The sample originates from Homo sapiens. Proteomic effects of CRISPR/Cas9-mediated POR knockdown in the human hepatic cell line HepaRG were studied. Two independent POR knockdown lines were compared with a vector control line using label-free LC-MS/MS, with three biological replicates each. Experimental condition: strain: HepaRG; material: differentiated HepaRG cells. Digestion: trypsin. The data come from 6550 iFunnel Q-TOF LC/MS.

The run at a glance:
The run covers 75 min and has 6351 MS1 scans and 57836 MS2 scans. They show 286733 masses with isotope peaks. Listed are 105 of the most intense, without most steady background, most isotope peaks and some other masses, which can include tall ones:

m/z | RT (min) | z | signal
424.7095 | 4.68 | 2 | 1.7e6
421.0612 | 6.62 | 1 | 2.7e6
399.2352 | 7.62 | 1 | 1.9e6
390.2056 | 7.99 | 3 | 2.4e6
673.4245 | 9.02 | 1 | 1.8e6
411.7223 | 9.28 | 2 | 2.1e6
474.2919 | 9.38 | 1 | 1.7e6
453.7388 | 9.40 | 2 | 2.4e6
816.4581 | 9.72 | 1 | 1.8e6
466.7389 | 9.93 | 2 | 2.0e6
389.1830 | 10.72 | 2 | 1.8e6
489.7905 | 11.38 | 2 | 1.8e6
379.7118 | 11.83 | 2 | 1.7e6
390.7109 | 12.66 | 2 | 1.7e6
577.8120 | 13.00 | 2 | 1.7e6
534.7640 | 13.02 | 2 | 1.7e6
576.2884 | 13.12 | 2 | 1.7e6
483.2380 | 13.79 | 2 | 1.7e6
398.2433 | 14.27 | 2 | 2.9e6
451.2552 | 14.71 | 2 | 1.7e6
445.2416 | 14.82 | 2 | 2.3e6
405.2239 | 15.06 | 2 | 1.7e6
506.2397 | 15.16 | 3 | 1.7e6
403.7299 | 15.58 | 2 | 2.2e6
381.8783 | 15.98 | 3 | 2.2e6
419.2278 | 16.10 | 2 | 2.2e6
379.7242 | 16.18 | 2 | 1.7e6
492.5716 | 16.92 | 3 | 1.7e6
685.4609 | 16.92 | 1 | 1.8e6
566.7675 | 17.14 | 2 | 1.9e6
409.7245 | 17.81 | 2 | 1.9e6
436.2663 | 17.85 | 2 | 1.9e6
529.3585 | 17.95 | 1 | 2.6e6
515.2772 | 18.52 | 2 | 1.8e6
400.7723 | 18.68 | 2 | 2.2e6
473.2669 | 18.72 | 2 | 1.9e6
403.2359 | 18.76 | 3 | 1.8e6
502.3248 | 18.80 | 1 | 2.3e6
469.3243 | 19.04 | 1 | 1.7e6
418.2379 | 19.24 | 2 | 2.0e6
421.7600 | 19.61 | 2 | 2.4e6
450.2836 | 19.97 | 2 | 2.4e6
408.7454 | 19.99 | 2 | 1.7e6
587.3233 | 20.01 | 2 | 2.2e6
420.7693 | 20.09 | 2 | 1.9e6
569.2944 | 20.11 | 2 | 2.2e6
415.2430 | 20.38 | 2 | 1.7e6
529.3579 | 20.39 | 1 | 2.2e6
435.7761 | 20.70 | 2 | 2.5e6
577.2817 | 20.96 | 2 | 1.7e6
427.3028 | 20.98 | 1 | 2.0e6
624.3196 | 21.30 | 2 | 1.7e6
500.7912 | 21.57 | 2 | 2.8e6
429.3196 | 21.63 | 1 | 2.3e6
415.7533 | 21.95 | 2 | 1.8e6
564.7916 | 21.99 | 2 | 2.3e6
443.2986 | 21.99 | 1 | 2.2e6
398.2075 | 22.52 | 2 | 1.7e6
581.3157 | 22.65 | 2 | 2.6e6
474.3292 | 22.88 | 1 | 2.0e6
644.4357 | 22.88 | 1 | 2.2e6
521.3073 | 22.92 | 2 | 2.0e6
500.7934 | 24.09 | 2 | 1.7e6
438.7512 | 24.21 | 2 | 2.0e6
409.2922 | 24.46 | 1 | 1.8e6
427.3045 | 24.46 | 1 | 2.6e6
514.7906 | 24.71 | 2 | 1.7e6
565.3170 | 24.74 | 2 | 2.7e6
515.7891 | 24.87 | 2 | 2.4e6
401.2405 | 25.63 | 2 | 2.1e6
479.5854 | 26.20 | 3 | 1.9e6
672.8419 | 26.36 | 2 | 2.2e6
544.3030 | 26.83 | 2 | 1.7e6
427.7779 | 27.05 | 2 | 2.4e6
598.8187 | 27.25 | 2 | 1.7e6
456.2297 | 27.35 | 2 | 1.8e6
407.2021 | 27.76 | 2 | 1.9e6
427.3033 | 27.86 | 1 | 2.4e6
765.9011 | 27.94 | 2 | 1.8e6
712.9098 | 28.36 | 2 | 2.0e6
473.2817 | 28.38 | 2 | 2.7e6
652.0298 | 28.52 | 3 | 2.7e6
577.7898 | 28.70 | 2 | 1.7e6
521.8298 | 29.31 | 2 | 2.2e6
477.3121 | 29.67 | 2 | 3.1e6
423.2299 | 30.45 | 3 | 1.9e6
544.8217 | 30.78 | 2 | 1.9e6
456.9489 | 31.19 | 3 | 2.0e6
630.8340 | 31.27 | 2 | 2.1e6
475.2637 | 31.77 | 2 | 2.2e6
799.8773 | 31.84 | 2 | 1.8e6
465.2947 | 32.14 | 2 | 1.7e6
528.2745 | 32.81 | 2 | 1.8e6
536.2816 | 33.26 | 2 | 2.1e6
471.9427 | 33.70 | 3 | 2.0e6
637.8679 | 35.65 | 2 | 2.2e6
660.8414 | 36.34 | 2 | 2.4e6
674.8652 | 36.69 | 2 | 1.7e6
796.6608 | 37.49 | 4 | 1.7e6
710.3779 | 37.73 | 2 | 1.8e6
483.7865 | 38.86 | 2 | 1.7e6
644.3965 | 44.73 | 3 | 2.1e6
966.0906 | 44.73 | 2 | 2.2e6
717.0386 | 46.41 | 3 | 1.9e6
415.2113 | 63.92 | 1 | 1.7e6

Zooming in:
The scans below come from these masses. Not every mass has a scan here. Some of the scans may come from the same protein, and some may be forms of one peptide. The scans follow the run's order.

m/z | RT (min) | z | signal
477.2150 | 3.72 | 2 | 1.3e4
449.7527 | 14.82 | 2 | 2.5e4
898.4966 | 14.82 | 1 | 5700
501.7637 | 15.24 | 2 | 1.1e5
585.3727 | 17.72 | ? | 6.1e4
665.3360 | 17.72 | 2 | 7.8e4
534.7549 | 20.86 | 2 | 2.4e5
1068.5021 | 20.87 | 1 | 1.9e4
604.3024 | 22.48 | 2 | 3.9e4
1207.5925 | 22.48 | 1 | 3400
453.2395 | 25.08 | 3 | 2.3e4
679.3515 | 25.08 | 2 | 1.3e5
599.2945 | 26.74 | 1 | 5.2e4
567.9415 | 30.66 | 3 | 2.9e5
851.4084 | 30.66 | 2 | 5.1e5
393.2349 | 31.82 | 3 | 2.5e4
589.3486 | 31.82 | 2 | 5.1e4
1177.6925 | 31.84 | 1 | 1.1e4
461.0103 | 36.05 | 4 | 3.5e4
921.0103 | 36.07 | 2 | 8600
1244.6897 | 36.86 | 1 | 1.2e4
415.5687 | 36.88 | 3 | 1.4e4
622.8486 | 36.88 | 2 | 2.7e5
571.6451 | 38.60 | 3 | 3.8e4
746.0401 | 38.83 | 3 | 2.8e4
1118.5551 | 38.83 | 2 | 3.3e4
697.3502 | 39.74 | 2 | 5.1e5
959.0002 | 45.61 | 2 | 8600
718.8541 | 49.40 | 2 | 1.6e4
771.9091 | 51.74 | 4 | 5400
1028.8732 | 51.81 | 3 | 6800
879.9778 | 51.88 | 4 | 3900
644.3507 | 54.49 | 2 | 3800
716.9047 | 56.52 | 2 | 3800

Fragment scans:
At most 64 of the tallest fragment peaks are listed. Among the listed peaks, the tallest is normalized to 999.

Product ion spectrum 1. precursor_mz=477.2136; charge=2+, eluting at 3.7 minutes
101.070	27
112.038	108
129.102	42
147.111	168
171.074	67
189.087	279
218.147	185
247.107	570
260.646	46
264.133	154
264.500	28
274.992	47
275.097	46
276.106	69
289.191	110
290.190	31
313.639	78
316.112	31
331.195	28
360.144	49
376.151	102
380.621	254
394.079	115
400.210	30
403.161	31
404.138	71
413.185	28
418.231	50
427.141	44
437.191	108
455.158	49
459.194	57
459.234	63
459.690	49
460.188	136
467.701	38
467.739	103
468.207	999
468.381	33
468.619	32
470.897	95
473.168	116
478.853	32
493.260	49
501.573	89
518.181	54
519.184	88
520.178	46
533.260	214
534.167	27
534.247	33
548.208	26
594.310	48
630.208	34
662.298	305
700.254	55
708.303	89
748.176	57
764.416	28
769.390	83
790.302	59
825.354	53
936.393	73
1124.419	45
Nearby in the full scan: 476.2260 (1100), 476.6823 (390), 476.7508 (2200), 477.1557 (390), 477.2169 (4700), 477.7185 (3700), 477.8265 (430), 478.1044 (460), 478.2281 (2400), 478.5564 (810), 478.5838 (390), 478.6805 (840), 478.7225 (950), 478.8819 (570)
Identified fragments: y1 147.111 | y2 218.147 | y3 289.191 | y4 418.231 | y5 533.260 | y6 662.298 | y7 825.354 | y7^2 413.185 | y1-H2O 129.102 | b2-NH3 275.097 | b3-H2O 403.161 | b3-NH3 404.138 | b4-H2O 518.181 | b7-NH3 790.302 | a1 101.070 | a2 264.133 | parent-H2O^2 468.207 | int(DEA) 316.112
Interpretation: QYEDEAAK, 99%
From: Periplakin (PPL, O60437)

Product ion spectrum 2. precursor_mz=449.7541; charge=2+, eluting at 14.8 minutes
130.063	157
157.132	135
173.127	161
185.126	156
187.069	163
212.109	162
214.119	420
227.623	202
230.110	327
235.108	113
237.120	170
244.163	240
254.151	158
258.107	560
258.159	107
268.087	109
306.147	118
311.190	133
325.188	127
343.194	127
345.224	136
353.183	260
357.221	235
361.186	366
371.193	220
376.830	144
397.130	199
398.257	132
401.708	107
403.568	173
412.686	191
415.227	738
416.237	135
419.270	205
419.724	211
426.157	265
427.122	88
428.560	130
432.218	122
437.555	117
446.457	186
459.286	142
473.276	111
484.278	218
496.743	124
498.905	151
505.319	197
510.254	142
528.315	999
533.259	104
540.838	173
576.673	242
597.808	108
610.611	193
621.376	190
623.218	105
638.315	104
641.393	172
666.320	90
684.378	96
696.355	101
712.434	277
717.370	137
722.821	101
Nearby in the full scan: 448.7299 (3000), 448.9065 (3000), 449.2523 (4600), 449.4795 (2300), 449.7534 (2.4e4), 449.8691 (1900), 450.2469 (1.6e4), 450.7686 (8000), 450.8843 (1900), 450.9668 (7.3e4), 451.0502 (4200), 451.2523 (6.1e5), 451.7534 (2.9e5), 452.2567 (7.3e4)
Identified fragments: y2 244.163 | y4 415.227 | y5 528.315 | y6 641.393 | y7 712.434 | b2 187.069 | b3 258.107 | b4 371.193 | b5 484.278 | b4-H2O 353.183 | b7-NH3 638.315 | a3 230.110 | a4 343.194
Interpretation: ADAILGNPK, 98%
From: Hemoglobin fetal subunit beta (P02081, Bos taurus) (or a close relative), a common contaminant

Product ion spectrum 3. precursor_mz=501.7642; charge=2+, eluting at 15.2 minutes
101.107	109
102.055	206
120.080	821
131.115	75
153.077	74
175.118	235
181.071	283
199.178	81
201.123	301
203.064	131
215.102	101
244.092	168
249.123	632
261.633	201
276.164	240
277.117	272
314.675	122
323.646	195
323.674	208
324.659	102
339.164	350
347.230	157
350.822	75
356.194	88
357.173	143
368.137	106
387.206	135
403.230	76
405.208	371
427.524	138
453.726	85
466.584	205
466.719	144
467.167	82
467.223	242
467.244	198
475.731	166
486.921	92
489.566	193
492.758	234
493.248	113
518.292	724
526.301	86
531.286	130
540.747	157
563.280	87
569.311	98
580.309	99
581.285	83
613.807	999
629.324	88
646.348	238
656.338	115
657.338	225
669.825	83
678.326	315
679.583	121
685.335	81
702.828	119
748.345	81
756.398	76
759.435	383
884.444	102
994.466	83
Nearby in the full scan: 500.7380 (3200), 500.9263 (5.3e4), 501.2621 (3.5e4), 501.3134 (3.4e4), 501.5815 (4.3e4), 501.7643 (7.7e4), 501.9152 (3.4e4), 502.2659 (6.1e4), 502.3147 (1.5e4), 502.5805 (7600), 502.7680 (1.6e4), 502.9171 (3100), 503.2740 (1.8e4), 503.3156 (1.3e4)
Identified fragments: y1 175.118 | y2 276.164 | y3 405.208 | y4 518.292 | y5 646.348 | y5^2 323.674 | y6 759.435 | b2 244.092 | b3 357.173 | y5-NH3 629.324 | y5-H2O^2 314.675 | b3-H2O 339.164 | b4-H2O 467.223 | b5-H2O 580.309 | b5-NH3 581.285 | parent-H2O^2 492.758 | parent-NH3^2 493.248 | imm E 102.055
Interpretation: QN[+0.9840]LQLETR, 80%; else Q[+0.9840]NLQLETR, 20%
From: Periplakin (PPL, O60437)

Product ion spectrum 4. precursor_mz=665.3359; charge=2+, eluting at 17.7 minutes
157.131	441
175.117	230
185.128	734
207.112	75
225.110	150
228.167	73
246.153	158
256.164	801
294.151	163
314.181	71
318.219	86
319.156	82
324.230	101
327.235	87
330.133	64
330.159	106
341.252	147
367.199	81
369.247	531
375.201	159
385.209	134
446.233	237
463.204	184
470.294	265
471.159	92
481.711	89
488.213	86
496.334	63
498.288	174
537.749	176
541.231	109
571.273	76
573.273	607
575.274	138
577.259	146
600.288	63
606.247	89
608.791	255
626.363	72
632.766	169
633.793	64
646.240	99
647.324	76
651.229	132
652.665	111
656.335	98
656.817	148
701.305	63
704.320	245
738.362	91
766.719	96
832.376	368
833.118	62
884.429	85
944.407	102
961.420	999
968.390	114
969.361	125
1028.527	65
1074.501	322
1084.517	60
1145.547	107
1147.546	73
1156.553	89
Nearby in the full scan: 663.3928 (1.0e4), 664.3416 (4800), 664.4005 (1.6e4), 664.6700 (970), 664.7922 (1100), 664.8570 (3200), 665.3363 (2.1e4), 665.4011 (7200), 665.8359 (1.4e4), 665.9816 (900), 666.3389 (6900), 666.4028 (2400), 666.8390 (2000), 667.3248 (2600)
Identified fragments: y1 175.117 | y2 246.153 | y3 375.201 | y4 446.233 | y5 575.274 | y6 704.320 | y7 832.376 | y8 961.420 | y9 1074.501 | y9^2 537.749 | y10 1145.547 | y10^2 573.273 | y11^2 608.791 | b2 185.128 | b3 256.164 | b4 369.247 | b5 498.288 | b8 884.429 | b10 1084.517 | y8-NH3 944.407 | y11-NH3^2 600.288 | b7-NH3 738.362 | a2 157.131 | a3 228.167 | a4 341.252 | a5 470.294 | parent-H2O^2 656.335 | parent-NH3^2 656.817 | int(AALE) 385.209
Interpretation: LAALEQEEAEAR, 99%
From: Periplakin (PPL, O60437)

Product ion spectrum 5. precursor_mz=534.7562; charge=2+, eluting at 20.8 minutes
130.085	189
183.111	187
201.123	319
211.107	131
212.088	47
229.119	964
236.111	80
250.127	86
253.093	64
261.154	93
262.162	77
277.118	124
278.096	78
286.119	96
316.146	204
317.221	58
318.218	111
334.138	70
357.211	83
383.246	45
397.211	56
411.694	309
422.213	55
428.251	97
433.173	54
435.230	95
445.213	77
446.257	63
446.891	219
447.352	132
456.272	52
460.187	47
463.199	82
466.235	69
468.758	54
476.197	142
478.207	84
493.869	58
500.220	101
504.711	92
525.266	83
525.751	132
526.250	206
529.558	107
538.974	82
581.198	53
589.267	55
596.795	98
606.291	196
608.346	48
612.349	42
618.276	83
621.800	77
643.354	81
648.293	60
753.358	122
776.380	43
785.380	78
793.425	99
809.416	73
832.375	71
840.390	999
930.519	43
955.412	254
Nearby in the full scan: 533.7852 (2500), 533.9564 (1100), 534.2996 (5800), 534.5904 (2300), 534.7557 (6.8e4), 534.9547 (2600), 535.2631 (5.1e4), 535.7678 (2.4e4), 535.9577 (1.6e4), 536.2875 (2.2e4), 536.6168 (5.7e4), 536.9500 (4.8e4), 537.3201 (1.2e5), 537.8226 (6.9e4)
Identified fragments: y3 317.221 | y4 446.257 | y5 606.291 | y6 753.358 | y7 840.390 | y8 955.412 | y8^2 478.207 | b2 229.119 | b3 316.146 | y1-NH3 130.085 | y4-H2O 428.251 | y5-NH3 589.267 | y7-H2O^2 411.694 | b2-H2O 211.107 | b4-H2O 445.213 | a2 201.123 | parent-H2O^2 525.751 | parent-NH3^2 526.250 | int(C[+57.0215]EGL) 460.187
Interpretation: LDSFC[+57.0215]EGLK, 99%
From: Hemoglobin fetal subunit beta (P02081, Bos taurus) (or a close relative), a common contaminant

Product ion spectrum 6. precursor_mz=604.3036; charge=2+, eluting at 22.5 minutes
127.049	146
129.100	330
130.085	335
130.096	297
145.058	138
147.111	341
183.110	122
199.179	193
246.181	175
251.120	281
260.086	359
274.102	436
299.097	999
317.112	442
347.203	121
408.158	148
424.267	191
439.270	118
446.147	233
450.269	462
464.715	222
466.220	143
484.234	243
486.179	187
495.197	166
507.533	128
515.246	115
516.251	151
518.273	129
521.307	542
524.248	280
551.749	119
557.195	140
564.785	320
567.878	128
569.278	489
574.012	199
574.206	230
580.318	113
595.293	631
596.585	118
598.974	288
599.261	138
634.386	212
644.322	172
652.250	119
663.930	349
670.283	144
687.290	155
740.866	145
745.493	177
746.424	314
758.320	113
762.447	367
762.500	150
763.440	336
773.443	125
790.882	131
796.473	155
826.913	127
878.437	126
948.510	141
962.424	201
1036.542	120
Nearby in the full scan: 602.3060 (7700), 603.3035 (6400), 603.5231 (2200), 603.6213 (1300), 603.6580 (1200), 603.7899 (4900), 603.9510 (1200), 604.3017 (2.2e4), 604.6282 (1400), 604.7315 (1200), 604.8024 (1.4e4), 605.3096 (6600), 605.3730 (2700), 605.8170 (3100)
Identified fragments: y1 147.111 | y2 246.181 | y4 450.269 | y5 521.307 | y6 634.386 | y7 762.447 | y9 948.510 | y10^2 518.273 | b3 260.086 | b4 317.112 | b5 446.147 | b6 574.206 | b7 687.290 | b8 758.320 | b10 962.424 | y1-H2O 129.100 | y1-NH3 130.085 | b4-H2O 299.097 | a2 145.058 | parent-H2O^2 595.293 | int(SGE) 274.102
Interpretation: GDSGEQIAGFVK, 99%
From: Lysosomal protective protein (CTSA, P10619)

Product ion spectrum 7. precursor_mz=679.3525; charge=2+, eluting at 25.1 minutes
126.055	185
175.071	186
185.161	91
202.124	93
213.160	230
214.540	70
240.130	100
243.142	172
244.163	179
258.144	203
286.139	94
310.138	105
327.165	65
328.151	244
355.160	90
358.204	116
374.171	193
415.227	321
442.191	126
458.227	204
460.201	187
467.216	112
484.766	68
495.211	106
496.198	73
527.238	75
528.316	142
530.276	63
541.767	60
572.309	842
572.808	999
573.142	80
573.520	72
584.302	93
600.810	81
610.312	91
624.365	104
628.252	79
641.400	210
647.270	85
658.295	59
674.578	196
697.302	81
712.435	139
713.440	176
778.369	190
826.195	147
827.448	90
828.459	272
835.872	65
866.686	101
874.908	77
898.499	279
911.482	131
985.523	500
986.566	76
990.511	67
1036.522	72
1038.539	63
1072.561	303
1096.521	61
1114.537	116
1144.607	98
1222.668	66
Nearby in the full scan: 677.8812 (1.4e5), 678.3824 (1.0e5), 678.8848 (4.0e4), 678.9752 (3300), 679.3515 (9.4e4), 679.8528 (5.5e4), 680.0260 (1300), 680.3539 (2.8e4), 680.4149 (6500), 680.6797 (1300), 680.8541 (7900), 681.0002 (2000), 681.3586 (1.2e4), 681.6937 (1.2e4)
Against scan 2, this peptide measures about 459.20 Da heavier. Recurring here: scan 2's y2, y4, y5, y6 and y7.
Identified fragments: y2 244.163 | y3 358.204 | y4 415.227 | y5 528.316 | y6 641.400 | y7 712.435 | y8 827.448 | y9 898.499 | y10 985.523 | y11 1072.561 | b3 286.139 | b5 460.201 | b12 1114.537 | y6-NH3 624.365 | y10-NH3^2 484.766 | b4-H2O 355.160 | b5-H2O 442.191 | b7-H2O 628.252 | b12-H2O 1096.521 | a3 258.144
Interpretation: GDLSSADAILGNPK, 99%
From: Hemoglobin fetal subunit beta (P02081, Bos taurus) (or a close relative), a common contaminant

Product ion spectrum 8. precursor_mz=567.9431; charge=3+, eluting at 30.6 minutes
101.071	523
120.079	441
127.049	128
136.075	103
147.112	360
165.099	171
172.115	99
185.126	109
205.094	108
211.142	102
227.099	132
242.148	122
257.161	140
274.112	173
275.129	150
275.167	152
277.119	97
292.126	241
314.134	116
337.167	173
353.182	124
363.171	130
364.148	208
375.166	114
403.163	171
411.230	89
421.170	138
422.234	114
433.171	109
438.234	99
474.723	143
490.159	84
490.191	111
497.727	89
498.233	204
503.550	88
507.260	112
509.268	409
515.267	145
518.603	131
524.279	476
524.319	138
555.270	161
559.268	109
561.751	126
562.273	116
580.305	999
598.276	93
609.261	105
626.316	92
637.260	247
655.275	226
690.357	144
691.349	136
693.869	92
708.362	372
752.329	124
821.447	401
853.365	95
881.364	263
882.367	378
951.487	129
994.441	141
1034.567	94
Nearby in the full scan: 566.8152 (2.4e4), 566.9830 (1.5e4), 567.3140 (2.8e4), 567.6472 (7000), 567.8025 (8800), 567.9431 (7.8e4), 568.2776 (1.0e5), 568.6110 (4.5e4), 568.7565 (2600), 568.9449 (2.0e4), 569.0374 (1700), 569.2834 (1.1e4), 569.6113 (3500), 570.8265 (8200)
Identified fragments: y1 147.112 | y2 275.167 | y3 422.234 | y4 509.268 | y5 580.305 | y6 708.362 | y7 821.447 | y7^2 411.230 | y9^2 524.279 | b2 205.094 | b3 292.126 | b4 421.170 | b6 655.275 | b7 752.329 | b8 881.364 | b9 994.441 | y2-H2O 257.161 | y6-H2O 690.357 | y6-NH3 691.349 | y9-H2O^2 515.267 | y10-NH3^2 559.268 | b3-H2O 274.112 | b4-H2O 403.163 | b6-H2O 637.260 | a8 853.365 | parent-NH3^3 562.273 | int(PE) 227.099 | int(LQ) 242.148 | int(EF) 277.119 | int(SPE) 314.134 | int(SEF) 364.148 | imm Q 101.071 | imm F 120.079
Interpretation: FGSEFSPELQASFQK, 99%
From: Hemoglobin fetal subunit beta (P02081, Bos taurus) (or a close relative), a common contaminant

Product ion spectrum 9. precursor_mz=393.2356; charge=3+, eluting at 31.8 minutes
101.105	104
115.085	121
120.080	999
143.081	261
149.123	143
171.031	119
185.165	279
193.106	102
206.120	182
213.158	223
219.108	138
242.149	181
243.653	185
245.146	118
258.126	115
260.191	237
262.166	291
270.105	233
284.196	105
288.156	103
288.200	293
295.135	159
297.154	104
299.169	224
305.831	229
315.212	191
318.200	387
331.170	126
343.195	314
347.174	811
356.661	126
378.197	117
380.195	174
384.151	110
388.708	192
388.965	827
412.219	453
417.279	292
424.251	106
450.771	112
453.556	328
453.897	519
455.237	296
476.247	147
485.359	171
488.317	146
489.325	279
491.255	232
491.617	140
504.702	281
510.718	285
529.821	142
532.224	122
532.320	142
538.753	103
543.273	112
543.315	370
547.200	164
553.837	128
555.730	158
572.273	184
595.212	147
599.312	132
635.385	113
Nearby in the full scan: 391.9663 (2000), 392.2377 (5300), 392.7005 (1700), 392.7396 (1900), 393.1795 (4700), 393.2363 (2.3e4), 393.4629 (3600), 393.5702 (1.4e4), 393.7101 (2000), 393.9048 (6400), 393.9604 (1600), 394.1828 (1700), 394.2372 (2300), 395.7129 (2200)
Identified fragments: y3 417.279 | y4 488.317 | y5 635.385 | y5^2 318.200 | y10^2 553.837 | b2 143.081 | b3 242.149 | b4 343.195 | b6 543.315 | b5-H2O 412.219 | a2 115.085 | int(VTS) 288.156 | imm F 120.080
Interpretation: AAVTSLFAKVK[+43.0058], 85%
From: Hemoglobin fetal subunit beta (P02081, Bos taurus) (or a close relative), a common contaminant

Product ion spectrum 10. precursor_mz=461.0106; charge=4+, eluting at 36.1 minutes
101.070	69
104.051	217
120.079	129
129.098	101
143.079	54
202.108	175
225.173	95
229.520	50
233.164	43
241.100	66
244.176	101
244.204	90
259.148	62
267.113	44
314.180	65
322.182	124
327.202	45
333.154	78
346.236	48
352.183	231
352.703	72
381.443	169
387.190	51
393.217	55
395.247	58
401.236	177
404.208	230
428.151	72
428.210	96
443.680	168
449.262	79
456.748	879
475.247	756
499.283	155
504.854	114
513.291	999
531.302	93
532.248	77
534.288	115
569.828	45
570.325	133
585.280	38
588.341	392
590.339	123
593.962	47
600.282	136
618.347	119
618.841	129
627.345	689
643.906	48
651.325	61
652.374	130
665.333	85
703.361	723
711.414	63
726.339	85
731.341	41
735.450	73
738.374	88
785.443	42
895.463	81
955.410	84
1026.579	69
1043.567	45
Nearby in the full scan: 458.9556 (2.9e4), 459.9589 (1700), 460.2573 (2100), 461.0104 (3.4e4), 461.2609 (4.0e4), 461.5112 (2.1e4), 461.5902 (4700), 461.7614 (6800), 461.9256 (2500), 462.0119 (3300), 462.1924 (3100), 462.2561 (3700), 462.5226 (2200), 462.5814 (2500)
Identified fragments: y3 404.208 | y4 475.247 | y5 588.341 | y6 703.361 | y6^2 352.183 | b7^2 456.748 | b8^2 513.291 | b9^2 569.828 | b10^2 627.345 | y3-NH3 387.190 | y5-H2O 570.325 | b7-NH3 895.463 | b10-H2O^2 618.347 | b10-NH3^2 618.841 | a3 393.217 | int(DLAQ) 428.210 | imm Q 101.070
Interpretation: KYEHLLQLLDLAQEK, 90%
From: Periplakin (PPL, O60437)

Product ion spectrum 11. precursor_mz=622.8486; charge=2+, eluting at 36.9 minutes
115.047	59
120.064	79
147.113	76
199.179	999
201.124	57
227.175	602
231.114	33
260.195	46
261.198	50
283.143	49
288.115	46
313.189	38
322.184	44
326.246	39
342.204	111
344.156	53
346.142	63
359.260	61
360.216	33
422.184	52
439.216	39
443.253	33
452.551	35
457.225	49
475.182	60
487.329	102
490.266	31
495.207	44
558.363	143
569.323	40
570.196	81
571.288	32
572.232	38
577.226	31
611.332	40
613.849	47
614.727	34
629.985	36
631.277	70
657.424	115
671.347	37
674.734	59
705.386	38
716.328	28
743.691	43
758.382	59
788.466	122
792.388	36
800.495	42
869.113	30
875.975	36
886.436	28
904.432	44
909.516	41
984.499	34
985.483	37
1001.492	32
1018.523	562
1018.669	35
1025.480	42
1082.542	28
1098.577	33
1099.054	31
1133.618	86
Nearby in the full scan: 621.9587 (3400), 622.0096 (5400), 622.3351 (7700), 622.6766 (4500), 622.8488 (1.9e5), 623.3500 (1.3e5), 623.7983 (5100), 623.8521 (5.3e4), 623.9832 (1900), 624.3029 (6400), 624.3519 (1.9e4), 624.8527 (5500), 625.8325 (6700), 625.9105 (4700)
Identified fragments: y1 147.113 | y2 260.195 | y3 359.260 | y4 487.329 | y5 558.363 | y6 657.424 | y7 788.466 | y9 1018.523 | b2 227.175 | b3 342.204 | b4 457.225 | b7 758.382 | b8 886.436 | b9 985.483 | b10 1098.577 | y8-H2O^2 443.253 | y9-NH3 1001.492 | b4-H2O 439.216 | a2 199.179 | parent-H2O^2 613.849 | int(MV) 231.114 | int(DMV) 346.142 | int(IDDM) 475.182
Interpretation: LIDDMVAQVLK, 99%
From: Isocitrate dehydrogenase [NADP], mitochondrial (IDH2, P48735)

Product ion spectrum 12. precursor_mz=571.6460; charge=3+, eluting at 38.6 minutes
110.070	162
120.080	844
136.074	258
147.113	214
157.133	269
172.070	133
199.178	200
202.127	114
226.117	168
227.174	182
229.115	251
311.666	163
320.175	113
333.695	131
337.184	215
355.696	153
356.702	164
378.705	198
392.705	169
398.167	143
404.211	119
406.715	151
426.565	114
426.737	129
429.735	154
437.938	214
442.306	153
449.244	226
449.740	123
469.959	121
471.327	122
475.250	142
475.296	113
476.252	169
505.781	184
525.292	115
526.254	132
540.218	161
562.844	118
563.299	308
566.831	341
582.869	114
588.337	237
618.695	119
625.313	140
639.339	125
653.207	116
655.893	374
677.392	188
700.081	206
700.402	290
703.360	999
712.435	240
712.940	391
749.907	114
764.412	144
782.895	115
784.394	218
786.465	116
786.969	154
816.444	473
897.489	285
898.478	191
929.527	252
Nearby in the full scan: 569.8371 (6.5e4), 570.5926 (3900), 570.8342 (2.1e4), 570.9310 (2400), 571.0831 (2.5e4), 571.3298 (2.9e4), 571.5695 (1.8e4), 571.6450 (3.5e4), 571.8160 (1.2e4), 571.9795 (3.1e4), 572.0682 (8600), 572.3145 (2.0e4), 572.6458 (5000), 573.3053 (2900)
Against scan 10, the neutral mass is about 128.10 Da lighter. Recurring here: scan 10's y3, y4, y5 and y6. Moved by the same mass, divided by the ion's charge: that scan's b7^2 to 392.705 (b6^2 here), b8^2 to 449.244 (b7^2 here), b9^2 to 505.781 (b8^2 here), b10^2 to 563.299 (b9^2 here).
Identified fragments: y1 147.113 | y3 404.211 | y4 475.250 | y5 588.337 | y6 703.360 | y7 816.444 | y8 929.527 | b6 784.394 | b6^2 392.705 | b7 897.489 | b7^2 449.244 | b8^2 505.781 | b9^2 563.299 | imm H 110.070 | imm Y 136.074
Interpretation: YEHLLQLLDLAQEK, 99%
From: Periplakin (PPL, O60437)

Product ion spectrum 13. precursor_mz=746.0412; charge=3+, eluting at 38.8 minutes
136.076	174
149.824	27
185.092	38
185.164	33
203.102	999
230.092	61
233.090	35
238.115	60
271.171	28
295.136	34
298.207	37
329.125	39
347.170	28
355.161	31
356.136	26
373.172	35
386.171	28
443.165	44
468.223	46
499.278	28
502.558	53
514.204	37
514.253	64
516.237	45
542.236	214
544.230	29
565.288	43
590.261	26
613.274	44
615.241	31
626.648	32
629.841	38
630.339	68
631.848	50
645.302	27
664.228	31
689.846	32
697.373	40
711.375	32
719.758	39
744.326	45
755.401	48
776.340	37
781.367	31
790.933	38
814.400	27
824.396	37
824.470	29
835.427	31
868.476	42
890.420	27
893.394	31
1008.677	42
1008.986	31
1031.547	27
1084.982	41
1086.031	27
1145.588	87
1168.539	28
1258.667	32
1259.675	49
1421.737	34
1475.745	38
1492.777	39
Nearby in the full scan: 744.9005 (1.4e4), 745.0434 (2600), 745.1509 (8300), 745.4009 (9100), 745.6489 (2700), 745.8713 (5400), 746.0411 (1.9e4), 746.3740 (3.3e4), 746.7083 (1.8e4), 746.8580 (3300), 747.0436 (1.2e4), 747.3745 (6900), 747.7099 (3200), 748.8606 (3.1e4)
Identified fragments: y2 203.102 | y8 744.326 | b8 755.401 | b9 868.476 | b10 1031.547 | b11 1145.588 | b12 1258.667 | b13 1421.737 | b14 1492.777 | y2-H2O 185.092 | b14-NH3 1475.745 | a2 185.164 | int(APC[+57.0215]) 329.125 | int(PC[+57.0215]AGG) 443.165 | int(PC[+57.0215]AGGV) 542.236 | imm Y 136.076 | b12 M+1 1259.675
Interpretation: IVGNSGLNIYNLYAPC[+57.0215]AGGVPS, 90%
From: Lysosomal protective protein (CTSA, P10619)

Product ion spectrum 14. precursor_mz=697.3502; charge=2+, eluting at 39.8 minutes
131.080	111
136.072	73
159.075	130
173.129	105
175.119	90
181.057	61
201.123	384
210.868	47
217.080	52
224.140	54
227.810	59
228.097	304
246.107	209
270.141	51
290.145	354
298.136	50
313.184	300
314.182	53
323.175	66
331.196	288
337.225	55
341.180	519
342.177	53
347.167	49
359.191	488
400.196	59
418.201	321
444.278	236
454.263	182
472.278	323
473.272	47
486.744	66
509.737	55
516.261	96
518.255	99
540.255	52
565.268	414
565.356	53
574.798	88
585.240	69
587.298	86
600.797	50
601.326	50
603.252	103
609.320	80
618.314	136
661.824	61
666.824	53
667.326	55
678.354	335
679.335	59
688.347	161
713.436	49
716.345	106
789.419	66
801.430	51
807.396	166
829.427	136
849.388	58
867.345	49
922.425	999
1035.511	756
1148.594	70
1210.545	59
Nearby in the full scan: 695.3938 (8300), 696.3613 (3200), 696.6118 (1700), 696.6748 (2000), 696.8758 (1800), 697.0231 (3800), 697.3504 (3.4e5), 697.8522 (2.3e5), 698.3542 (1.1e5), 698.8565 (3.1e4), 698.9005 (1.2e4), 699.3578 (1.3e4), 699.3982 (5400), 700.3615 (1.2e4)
Identified fragments: y1 175.119 | y2 290.145 | y3 418.201 | y4 565.268 | y5 678.354 | y6 807.396 | y7 922.425 | y8 1035.511 | y8^2 518.255 | y9 1148.594 | y9^2 574.798 | y10^2 618.314 | y11^2 661.824 | b2 159.075 | b3 246.107 | b4 359.191 | b5 472.278 | b6 587.298 | b7 716.345 | b8 829.427 | y3-H2O 400.196 | y8-NH3^2 509.737 | y10-H2O^2 609.320 | b3-H2O 228.097 | b4-H2O 341.180 | b5-H2O 454.263 | a2 131.080 | a4 331.196 | a5 444.278 | a8 801.430 | parent-H2O^2 688.347 | int(SI-CO) 173.129 | int(SI) 201.123
Interpretation: ASSIIDELFQDR, 99%
From: Clusterin (CLU, P10909)

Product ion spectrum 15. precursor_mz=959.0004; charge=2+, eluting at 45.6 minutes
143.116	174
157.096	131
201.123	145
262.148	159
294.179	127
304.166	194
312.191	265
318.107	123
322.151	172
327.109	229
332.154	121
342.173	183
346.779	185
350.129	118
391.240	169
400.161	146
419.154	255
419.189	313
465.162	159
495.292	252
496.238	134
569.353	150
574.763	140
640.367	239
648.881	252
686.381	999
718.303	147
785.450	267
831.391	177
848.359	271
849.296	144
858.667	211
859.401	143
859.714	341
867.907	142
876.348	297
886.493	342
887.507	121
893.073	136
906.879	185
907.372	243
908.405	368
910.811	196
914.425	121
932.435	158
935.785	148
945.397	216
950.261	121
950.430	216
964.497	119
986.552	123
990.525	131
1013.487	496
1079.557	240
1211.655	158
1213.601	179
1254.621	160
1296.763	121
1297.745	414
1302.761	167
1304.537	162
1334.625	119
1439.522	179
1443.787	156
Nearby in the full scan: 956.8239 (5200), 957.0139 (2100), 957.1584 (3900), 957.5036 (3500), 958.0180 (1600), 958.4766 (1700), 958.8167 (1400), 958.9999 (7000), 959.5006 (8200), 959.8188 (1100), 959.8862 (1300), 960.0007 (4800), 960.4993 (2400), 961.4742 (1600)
Identified fragments: y2 262.148 | y6 686.381 | y7 785.450 | y8 886.493 | y12 1296.763 | y12^2 648.881 | b1 157.096 | b2 304.166 | b3 419.189 | b6 718.303 | b7 831.391 | b8 932.435 | y12-NH3^2 640.367 | b8-H2O 914.425 | b9-H2O 1013.487 | b11-H2O 1213.601 | int(PIT-H2O) 294.179 | int(PIT) 312.191 | int(FDSD) 465.162
Interpretation: [+43.0058]-LFDSDPITVTVPVEVSR, 90%
From: Clusterin (CLU, P10909)

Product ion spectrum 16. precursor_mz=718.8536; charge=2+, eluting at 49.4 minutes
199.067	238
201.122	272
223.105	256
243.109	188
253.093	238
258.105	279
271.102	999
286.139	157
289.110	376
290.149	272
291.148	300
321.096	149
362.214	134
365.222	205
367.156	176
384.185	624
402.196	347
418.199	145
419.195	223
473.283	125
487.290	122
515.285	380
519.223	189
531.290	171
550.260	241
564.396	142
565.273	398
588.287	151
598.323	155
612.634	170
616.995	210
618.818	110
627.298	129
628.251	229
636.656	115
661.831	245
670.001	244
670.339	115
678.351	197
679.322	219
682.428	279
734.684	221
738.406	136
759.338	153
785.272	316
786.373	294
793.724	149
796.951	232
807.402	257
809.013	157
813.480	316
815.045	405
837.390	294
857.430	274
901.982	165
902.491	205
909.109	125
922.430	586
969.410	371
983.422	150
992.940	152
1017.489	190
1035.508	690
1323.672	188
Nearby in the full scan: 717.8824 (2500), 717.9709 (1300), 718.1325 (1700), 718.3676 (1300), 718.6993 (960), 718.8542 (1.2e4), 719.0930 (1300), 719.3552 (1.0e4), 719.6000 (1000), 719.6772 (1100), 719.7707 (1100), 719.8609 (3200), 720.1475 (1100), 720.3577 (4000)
Compared with scan 14, this peptide measures about 43.01 Da heavier. Recurring here: scan 14's y2, y3, y4, y5, y6, y7, y8 and y11^2. Shifted by that mass: that scan's b3 to 289.110, b4 to 402.196, b5 to 515.285, b7 to 759.338.
Identified fragments: y2 290.149 | y3 418.199 | y4 565.273 | y5 678.351 | y6 807.402 | y7 922.430 | y8 1035.508 | y11^2 661.831 | b3 289.110 | b4 402.196 | b5 515.285 | b7 759.338 | y8-H2O 1017.489 | b3-H2O 271.102 | b4-H2O 384.185
Interpretation: [+43.0058]-ASSIIDELFQDR, 90%
From: Clusterin (CLU, P10909)

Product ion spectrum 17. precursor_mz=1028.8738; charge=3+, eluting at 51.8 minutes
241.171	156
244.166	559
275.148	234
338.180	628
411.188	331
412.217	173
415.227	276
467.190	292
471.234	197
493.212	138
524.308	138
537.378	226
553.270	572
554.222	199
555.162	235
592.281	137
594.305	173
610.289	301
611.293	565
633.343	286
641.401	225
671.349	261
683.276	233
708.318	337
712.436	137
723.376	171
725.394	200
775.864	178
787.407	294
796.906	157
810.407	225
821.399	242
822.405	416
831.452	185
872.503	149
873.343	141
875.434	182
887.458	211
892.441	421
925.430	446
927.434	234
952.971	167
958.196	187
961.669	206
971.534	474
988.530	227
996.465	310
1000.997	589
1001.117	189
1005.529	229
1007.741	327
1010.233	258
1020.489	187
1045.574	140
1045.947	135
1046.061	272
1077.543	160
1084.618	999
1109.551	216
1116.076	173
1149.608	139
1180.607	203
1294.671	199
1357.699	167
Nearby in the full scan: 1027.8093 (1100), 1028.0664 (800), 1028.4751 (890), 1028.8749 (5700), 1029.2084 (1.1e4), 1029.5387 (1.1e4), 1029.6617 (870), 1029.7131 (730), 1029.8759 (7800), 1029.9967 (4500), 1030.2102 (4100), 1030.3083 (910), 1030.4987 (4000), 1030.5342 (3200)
Identified fragments: y2 338.180 | y4 553.270 | y5 610.289 | y6 723.376 | y7 810.407 | y8 925.430 | y9 996.465 | y10 1109.551 | y11 1180.607 | y19^2 1000.997 | b7 725.394 | b9 971.534 | b10 1084.618 | y5-H2O 592.281 | int(PPTD) 411.188
Interpretation: LIAPAVC[+57.0215]FVIPPTDPEALALADSLGSQYR, 90%
From: Periplakin (PPL, O60437)

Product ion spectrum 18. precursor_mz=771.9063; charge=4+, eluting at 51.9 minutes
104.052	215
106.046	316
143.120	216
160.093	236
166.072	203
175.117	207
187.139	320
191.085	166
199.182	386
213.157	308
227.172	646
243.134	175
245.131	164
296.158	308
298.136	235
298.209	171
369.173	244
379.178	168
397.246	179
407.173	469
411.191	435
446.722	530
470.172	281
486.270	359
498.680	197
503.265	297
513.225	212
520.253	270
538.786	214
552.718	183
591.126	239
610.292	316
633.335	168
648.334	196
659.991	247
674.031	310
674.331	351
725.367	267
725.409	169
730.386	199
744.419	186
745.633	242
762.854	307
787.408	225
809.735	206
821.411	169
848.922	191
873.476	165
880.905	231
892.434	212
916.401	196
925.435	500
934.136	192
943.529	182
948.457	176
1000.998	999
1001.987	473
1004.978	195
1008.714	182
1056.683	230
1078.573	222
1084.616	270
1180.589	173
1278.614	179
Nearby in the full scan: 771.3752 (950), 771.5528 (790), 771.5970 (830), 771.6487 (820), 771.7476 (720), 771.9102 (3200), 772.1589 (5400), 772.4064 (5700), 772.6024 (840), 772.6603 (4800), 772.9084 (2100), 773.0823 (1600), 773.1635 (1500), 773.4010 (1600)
The same neutral mass as scan 17, at another charge and at about the same time. The peaks in common include that scan's b7, b10, y5, y8, y11 and y19^2.
Identified fragments: y1 175.117 | y5 610.292 | y8 925.435 | y11 1180.589 | y19^2 1000.998 | b2 227.172 | b3 298.209 | b7 725.409 | b10 1084.616 | y15-NH3^2 787.408 | a2 199.182 | int(PPT) 296.158 | int(PEA) 298.136 | int(VC[+57.0215]F) 407.173 | int(C[+57.0215]FVI) 520.253 | int(PAVC[+57.0215]FV) 674.331
Interpretation: LIAPAVC[+57.0215]FVIPPTDPEALALADSLGSQYR, 90%
From: Periplakin (PPL, O60437)

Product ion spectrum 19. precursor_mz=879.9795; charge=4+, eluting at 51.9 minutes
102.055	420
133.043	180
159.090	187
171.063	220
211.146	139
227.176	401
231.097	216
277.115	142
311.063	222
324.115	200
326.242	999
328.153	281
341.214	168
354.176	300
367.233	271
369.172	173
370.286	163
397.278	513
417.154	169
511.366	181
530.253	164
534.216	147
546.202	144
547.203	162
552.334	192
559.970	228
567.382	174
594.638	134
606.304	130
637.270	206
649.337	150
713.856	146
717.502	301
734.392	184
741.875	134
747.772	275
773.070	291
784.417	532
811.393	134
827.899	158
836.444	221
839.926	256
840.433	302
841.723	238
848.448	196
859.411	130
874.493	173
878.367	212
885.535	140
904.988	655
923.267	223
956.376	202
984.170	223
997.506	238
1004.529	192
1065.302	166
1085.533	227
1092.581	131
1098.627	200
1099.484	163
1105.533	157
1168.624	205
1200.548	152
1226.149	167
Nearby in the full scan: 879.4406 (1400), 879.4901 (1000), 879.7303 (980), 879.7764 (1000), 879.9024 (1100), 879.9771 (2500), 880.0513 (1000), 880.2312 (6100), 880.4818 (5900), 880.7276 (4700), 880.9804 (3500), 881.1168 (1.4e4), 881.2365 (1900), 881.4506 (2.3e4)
Identified fragments: y14^2 784.417 | y15^2 848.448 | y16^2 904.988 | y22^2 1226.149 | y26^3 984.170 | b2 227.176 | b3 326.242 | b6 567.382 | y15-NH3^2 839.926 | int(LQV) 341.214 | int(LVLA) 397.278 | imm E 102.055 | imm C(cam) 133.043 | y15-NH3^2 M+1 840.433
Interpretation: LLVLAGPC[+57.0215]LEETGELLLQTGGFSPHHFLQVLK, 60%
From: Microtubule-associated protein 1S (MAP1S, Q66K74), if the peptide is right

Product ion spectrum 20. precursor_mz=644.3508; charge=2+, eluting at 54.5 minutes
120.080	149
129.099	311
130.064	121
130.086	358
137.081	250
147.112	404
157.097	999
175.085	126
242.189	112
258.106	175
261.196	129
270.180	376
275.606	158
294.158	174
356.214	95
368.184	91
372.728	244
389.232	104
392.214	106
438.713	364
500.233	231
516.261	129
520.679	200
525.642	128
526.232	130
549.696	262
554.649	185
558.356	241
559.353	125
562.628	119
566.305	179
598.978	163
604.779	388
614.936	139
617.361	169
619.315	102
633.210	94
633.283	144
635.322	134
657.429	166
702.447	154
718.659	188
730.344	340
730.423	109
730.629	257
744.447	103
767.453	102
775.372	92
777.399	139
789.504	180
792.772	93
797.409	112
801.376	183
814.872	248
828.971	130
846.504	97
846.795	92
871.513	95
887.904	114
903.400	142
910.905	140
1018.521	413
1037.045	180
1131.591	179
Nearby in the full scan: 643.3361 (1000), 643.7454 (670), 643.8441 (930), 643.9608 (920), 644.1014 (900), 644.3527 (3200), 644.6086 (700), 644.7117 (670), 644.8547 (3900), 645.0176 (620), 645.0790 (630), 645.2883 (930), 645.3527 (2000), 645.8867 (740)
Against scan 11, this peptide measures about 43.00 Da heavier. The peaks in common include scan 11's y1, y5, y6 and y9. Moved by the same mass: that scan's b2 to 270.180, b4 to 500.233, b7 to 801.376.
Identified fragments: y1 147.112 | y5 558.356 | y6 657.429 | y9 1018.521 | y10 1131.591 | y10^2 566.305 | b1 157.097 | b2 270.180 | b4 500.233 | b6 730.344 | b7 801.376 | y1-NH3 130.086 | a2 242.189
Interpretation: [+43.0058]-LIDDMVAQVLK, 85%
From: Isocitrate dehydrogenase [NADP], mitochondrial (IDH2, P48735)

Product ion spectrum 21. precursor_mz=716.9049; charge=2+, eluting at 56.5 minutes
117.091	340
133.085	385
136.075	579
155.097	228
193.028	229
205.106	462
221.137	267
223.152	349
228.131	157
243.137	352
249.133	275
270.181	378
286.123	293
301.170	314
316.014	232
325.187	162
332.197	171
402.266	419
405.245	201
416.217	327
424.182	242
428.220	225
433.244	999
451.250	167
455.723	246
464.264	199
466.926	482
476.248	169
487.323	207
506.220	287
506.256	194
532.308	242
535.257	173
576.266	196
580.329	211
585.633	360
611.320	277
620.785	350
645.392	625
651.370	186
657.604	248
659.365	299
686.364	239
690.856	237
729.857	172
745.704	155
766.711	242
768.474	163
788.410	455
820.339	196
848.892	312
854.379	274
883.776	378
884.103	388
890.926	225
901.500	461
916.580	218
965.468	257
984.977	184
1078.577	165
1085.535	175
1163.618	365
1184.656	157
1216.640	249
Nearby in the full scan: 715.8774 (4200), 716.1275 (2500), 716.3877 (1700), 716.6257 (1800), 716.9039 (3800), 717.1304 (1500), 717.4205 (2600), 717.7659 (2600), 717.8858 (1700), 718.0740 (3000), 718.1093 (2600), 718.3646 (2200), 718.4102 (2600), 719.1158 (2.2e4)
Identified fragments: y4 402.266 | y7 659.365 | y8 788.410 | y9 901.500 | y9^2 451.250 | y11 1163.618 | b2 270.181 | b3 433.244 | b4 532.308 | b5 645.392 | a3 405.245 | imm Y 136.075
Interpretation: [+43.0058]-LLYVLEADAAIAK, 75%
From: Periplakin (PPL, O60437), if the peptide is right

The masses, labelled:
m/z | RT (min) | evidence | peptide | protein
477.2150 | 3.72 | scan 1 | QYEDEAAK | PPL
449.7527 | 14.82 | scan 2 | ADAILGNPK | Hemoglobin fetal subunit beta (P02081) of Bos taurus (or a close relative), a contaminant
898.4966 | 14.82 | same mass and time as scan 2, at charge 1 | ADAILGNPK | Hemoglobin fetal subunit beta (P02081) of Bos taurus (or a close relative), a contaminant
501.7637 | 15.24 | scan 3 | QN[+0.9840]LQLETR (site uncertain) | PPL
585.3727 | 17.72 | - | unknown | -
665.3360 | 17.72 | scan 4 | LAALEQEEAEAR | PPL
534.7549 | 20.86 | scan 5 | LDSFC[+57.0215]EGLK | Hemoglobin fetal subunit beta (P02081) of Bos taurus (or a close relative), a contaminant
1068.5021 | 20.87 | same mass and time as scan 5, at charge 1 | LDSFC[+57.0215]EGLK | Hemoglobin fetal subunit beta (P02081) of Bos taurus (or a close relative), a contaminant
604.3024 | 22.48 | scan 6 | GDSGEQIAGFVK | CTSA
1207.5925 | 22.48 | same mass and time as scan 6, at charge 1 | GDSGEQIAGFVK | CTSA
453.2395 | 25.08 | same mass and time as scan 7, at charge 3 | GDLSSADAILGNPK | Hemoglobin fetal subunit beta (P02081) of Bos taurus (or a close relative), a contaminant
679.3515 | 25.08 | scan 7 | GDLSSADAILGNPK | Hemoglobin fetal subunit beta (P02081) of Bos taurus (or a close relative), a contaminant
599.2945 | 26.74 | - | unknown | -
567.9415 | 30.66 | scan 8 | FGSEFSPELQASFQK | Hemoglobin fetal subunit beta (P02081) of Bos taurus (or a close relative), a contaminant
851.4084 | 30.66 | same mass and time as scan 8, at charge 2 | FGSEFSPELQASFQK | Hemoglobin fetal subunit beta (P02081) of Bos taurus (or a close relative), a contaminant
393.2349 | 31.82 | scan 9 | AAVTSLFAKVK[+43.0058] | Hemoglobin fetal subunit beta (P02081) of Bos taurus (or a close relative), a contaminant
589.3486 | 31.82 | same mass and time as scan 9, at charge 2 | AAVTSLFAKVK[+43.0058] | Hemoglobin fetal subunit beta (P02081) of Bos taurus (or a close relative), a contaminant
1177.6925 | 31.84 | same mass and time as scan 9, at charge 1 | AAVTSLFAKVK[+43.0058] | Hemoglobin fetal subunit beta (P02081) of Bos taurus (or a close relative), a contaminant
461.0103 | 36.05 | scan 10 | KYEHLLQLLDLAQEK | PPL
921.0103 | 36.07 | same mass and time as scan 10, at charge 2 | KYEHLLQLLDLAQEK | PPL
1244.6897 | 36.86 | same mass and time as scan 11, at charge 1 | LIDDMVAQVLK | IDH2
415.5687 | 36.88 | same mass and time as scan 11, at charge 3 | LIDDMVAQVLK | IDH2
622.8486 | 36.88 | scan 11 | LIDDMVAQVLK | IDH2
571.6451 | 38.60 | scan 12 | YEHLLQLLDLAQEK | PPL
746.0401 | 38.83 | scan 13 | IVGNSGLNIYNLYAPC[+57.0215]AGGVPS | CTSA
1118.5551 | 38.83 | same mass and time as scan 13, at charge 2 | IVGNSGLNIYNLYAPC[+57.0215]AGGVPS | CTSA
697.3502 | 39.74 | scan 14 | ASSIIDELFQDR | CLU
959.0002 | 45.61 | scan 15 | [+43.0058]-LFDSDPITVTVPVEVSR | CLU
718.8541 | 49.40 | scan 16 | [+43.0058]-ASSIIDELFQDR | CLU
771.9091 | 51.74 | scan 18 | LIAPAVC[+57.0215]FVIPPTDPEALALADSLGSQYR | PPL
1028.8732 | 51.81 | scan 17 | LIAPAVC[+57.0215]FVIPPTDPEALALADSLGSQYR | PPL
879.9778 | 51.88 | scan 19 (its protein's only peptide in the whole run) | LLVLAGPC[+57.0215]LEETGELLLQTGGFSPHHFLQVLK (uncertain) | MAP1S, if the peptide is right (rests on one peptide)
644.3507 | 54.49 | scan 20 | [+43.0058]-LIDDMVAQVLK | IDH2
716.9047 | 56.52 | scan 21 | [+43.0058]-LLYVLEADAAIAK (uncertain) | PPL, if the peptide is right

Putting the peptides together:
- Scans 1, 3, 4, 10, 12, 17 and 18: 6 peptides of Periplakin (PPL, O60437). These scans cover residues 443-471, 596-610, 1136-1143, 1427-1438 and 1573-1580 of its 1756 residues. Scan 21 may belong here too.
- Scans 2, 5, 7, 8 and 9: 5 peptides of Hemoglobin fetal subunit beta (P02081, Bos taurus), a common contaminant. These scans cover residues 8-18, 45-58, 67-75 and 117-131 of its 145 residues.
- Scans 6 and 13: 2 peptides of Lysosomal protective protein (CTSA, P10619). These scans cover residues 266-287 and 431-442 of its 480 residues.
- Scans 14, 15 and 16: 2 peptides of Clusterin (CLU, P10909). These scans cover residues 183-194 and 409-425 of its 449 residues.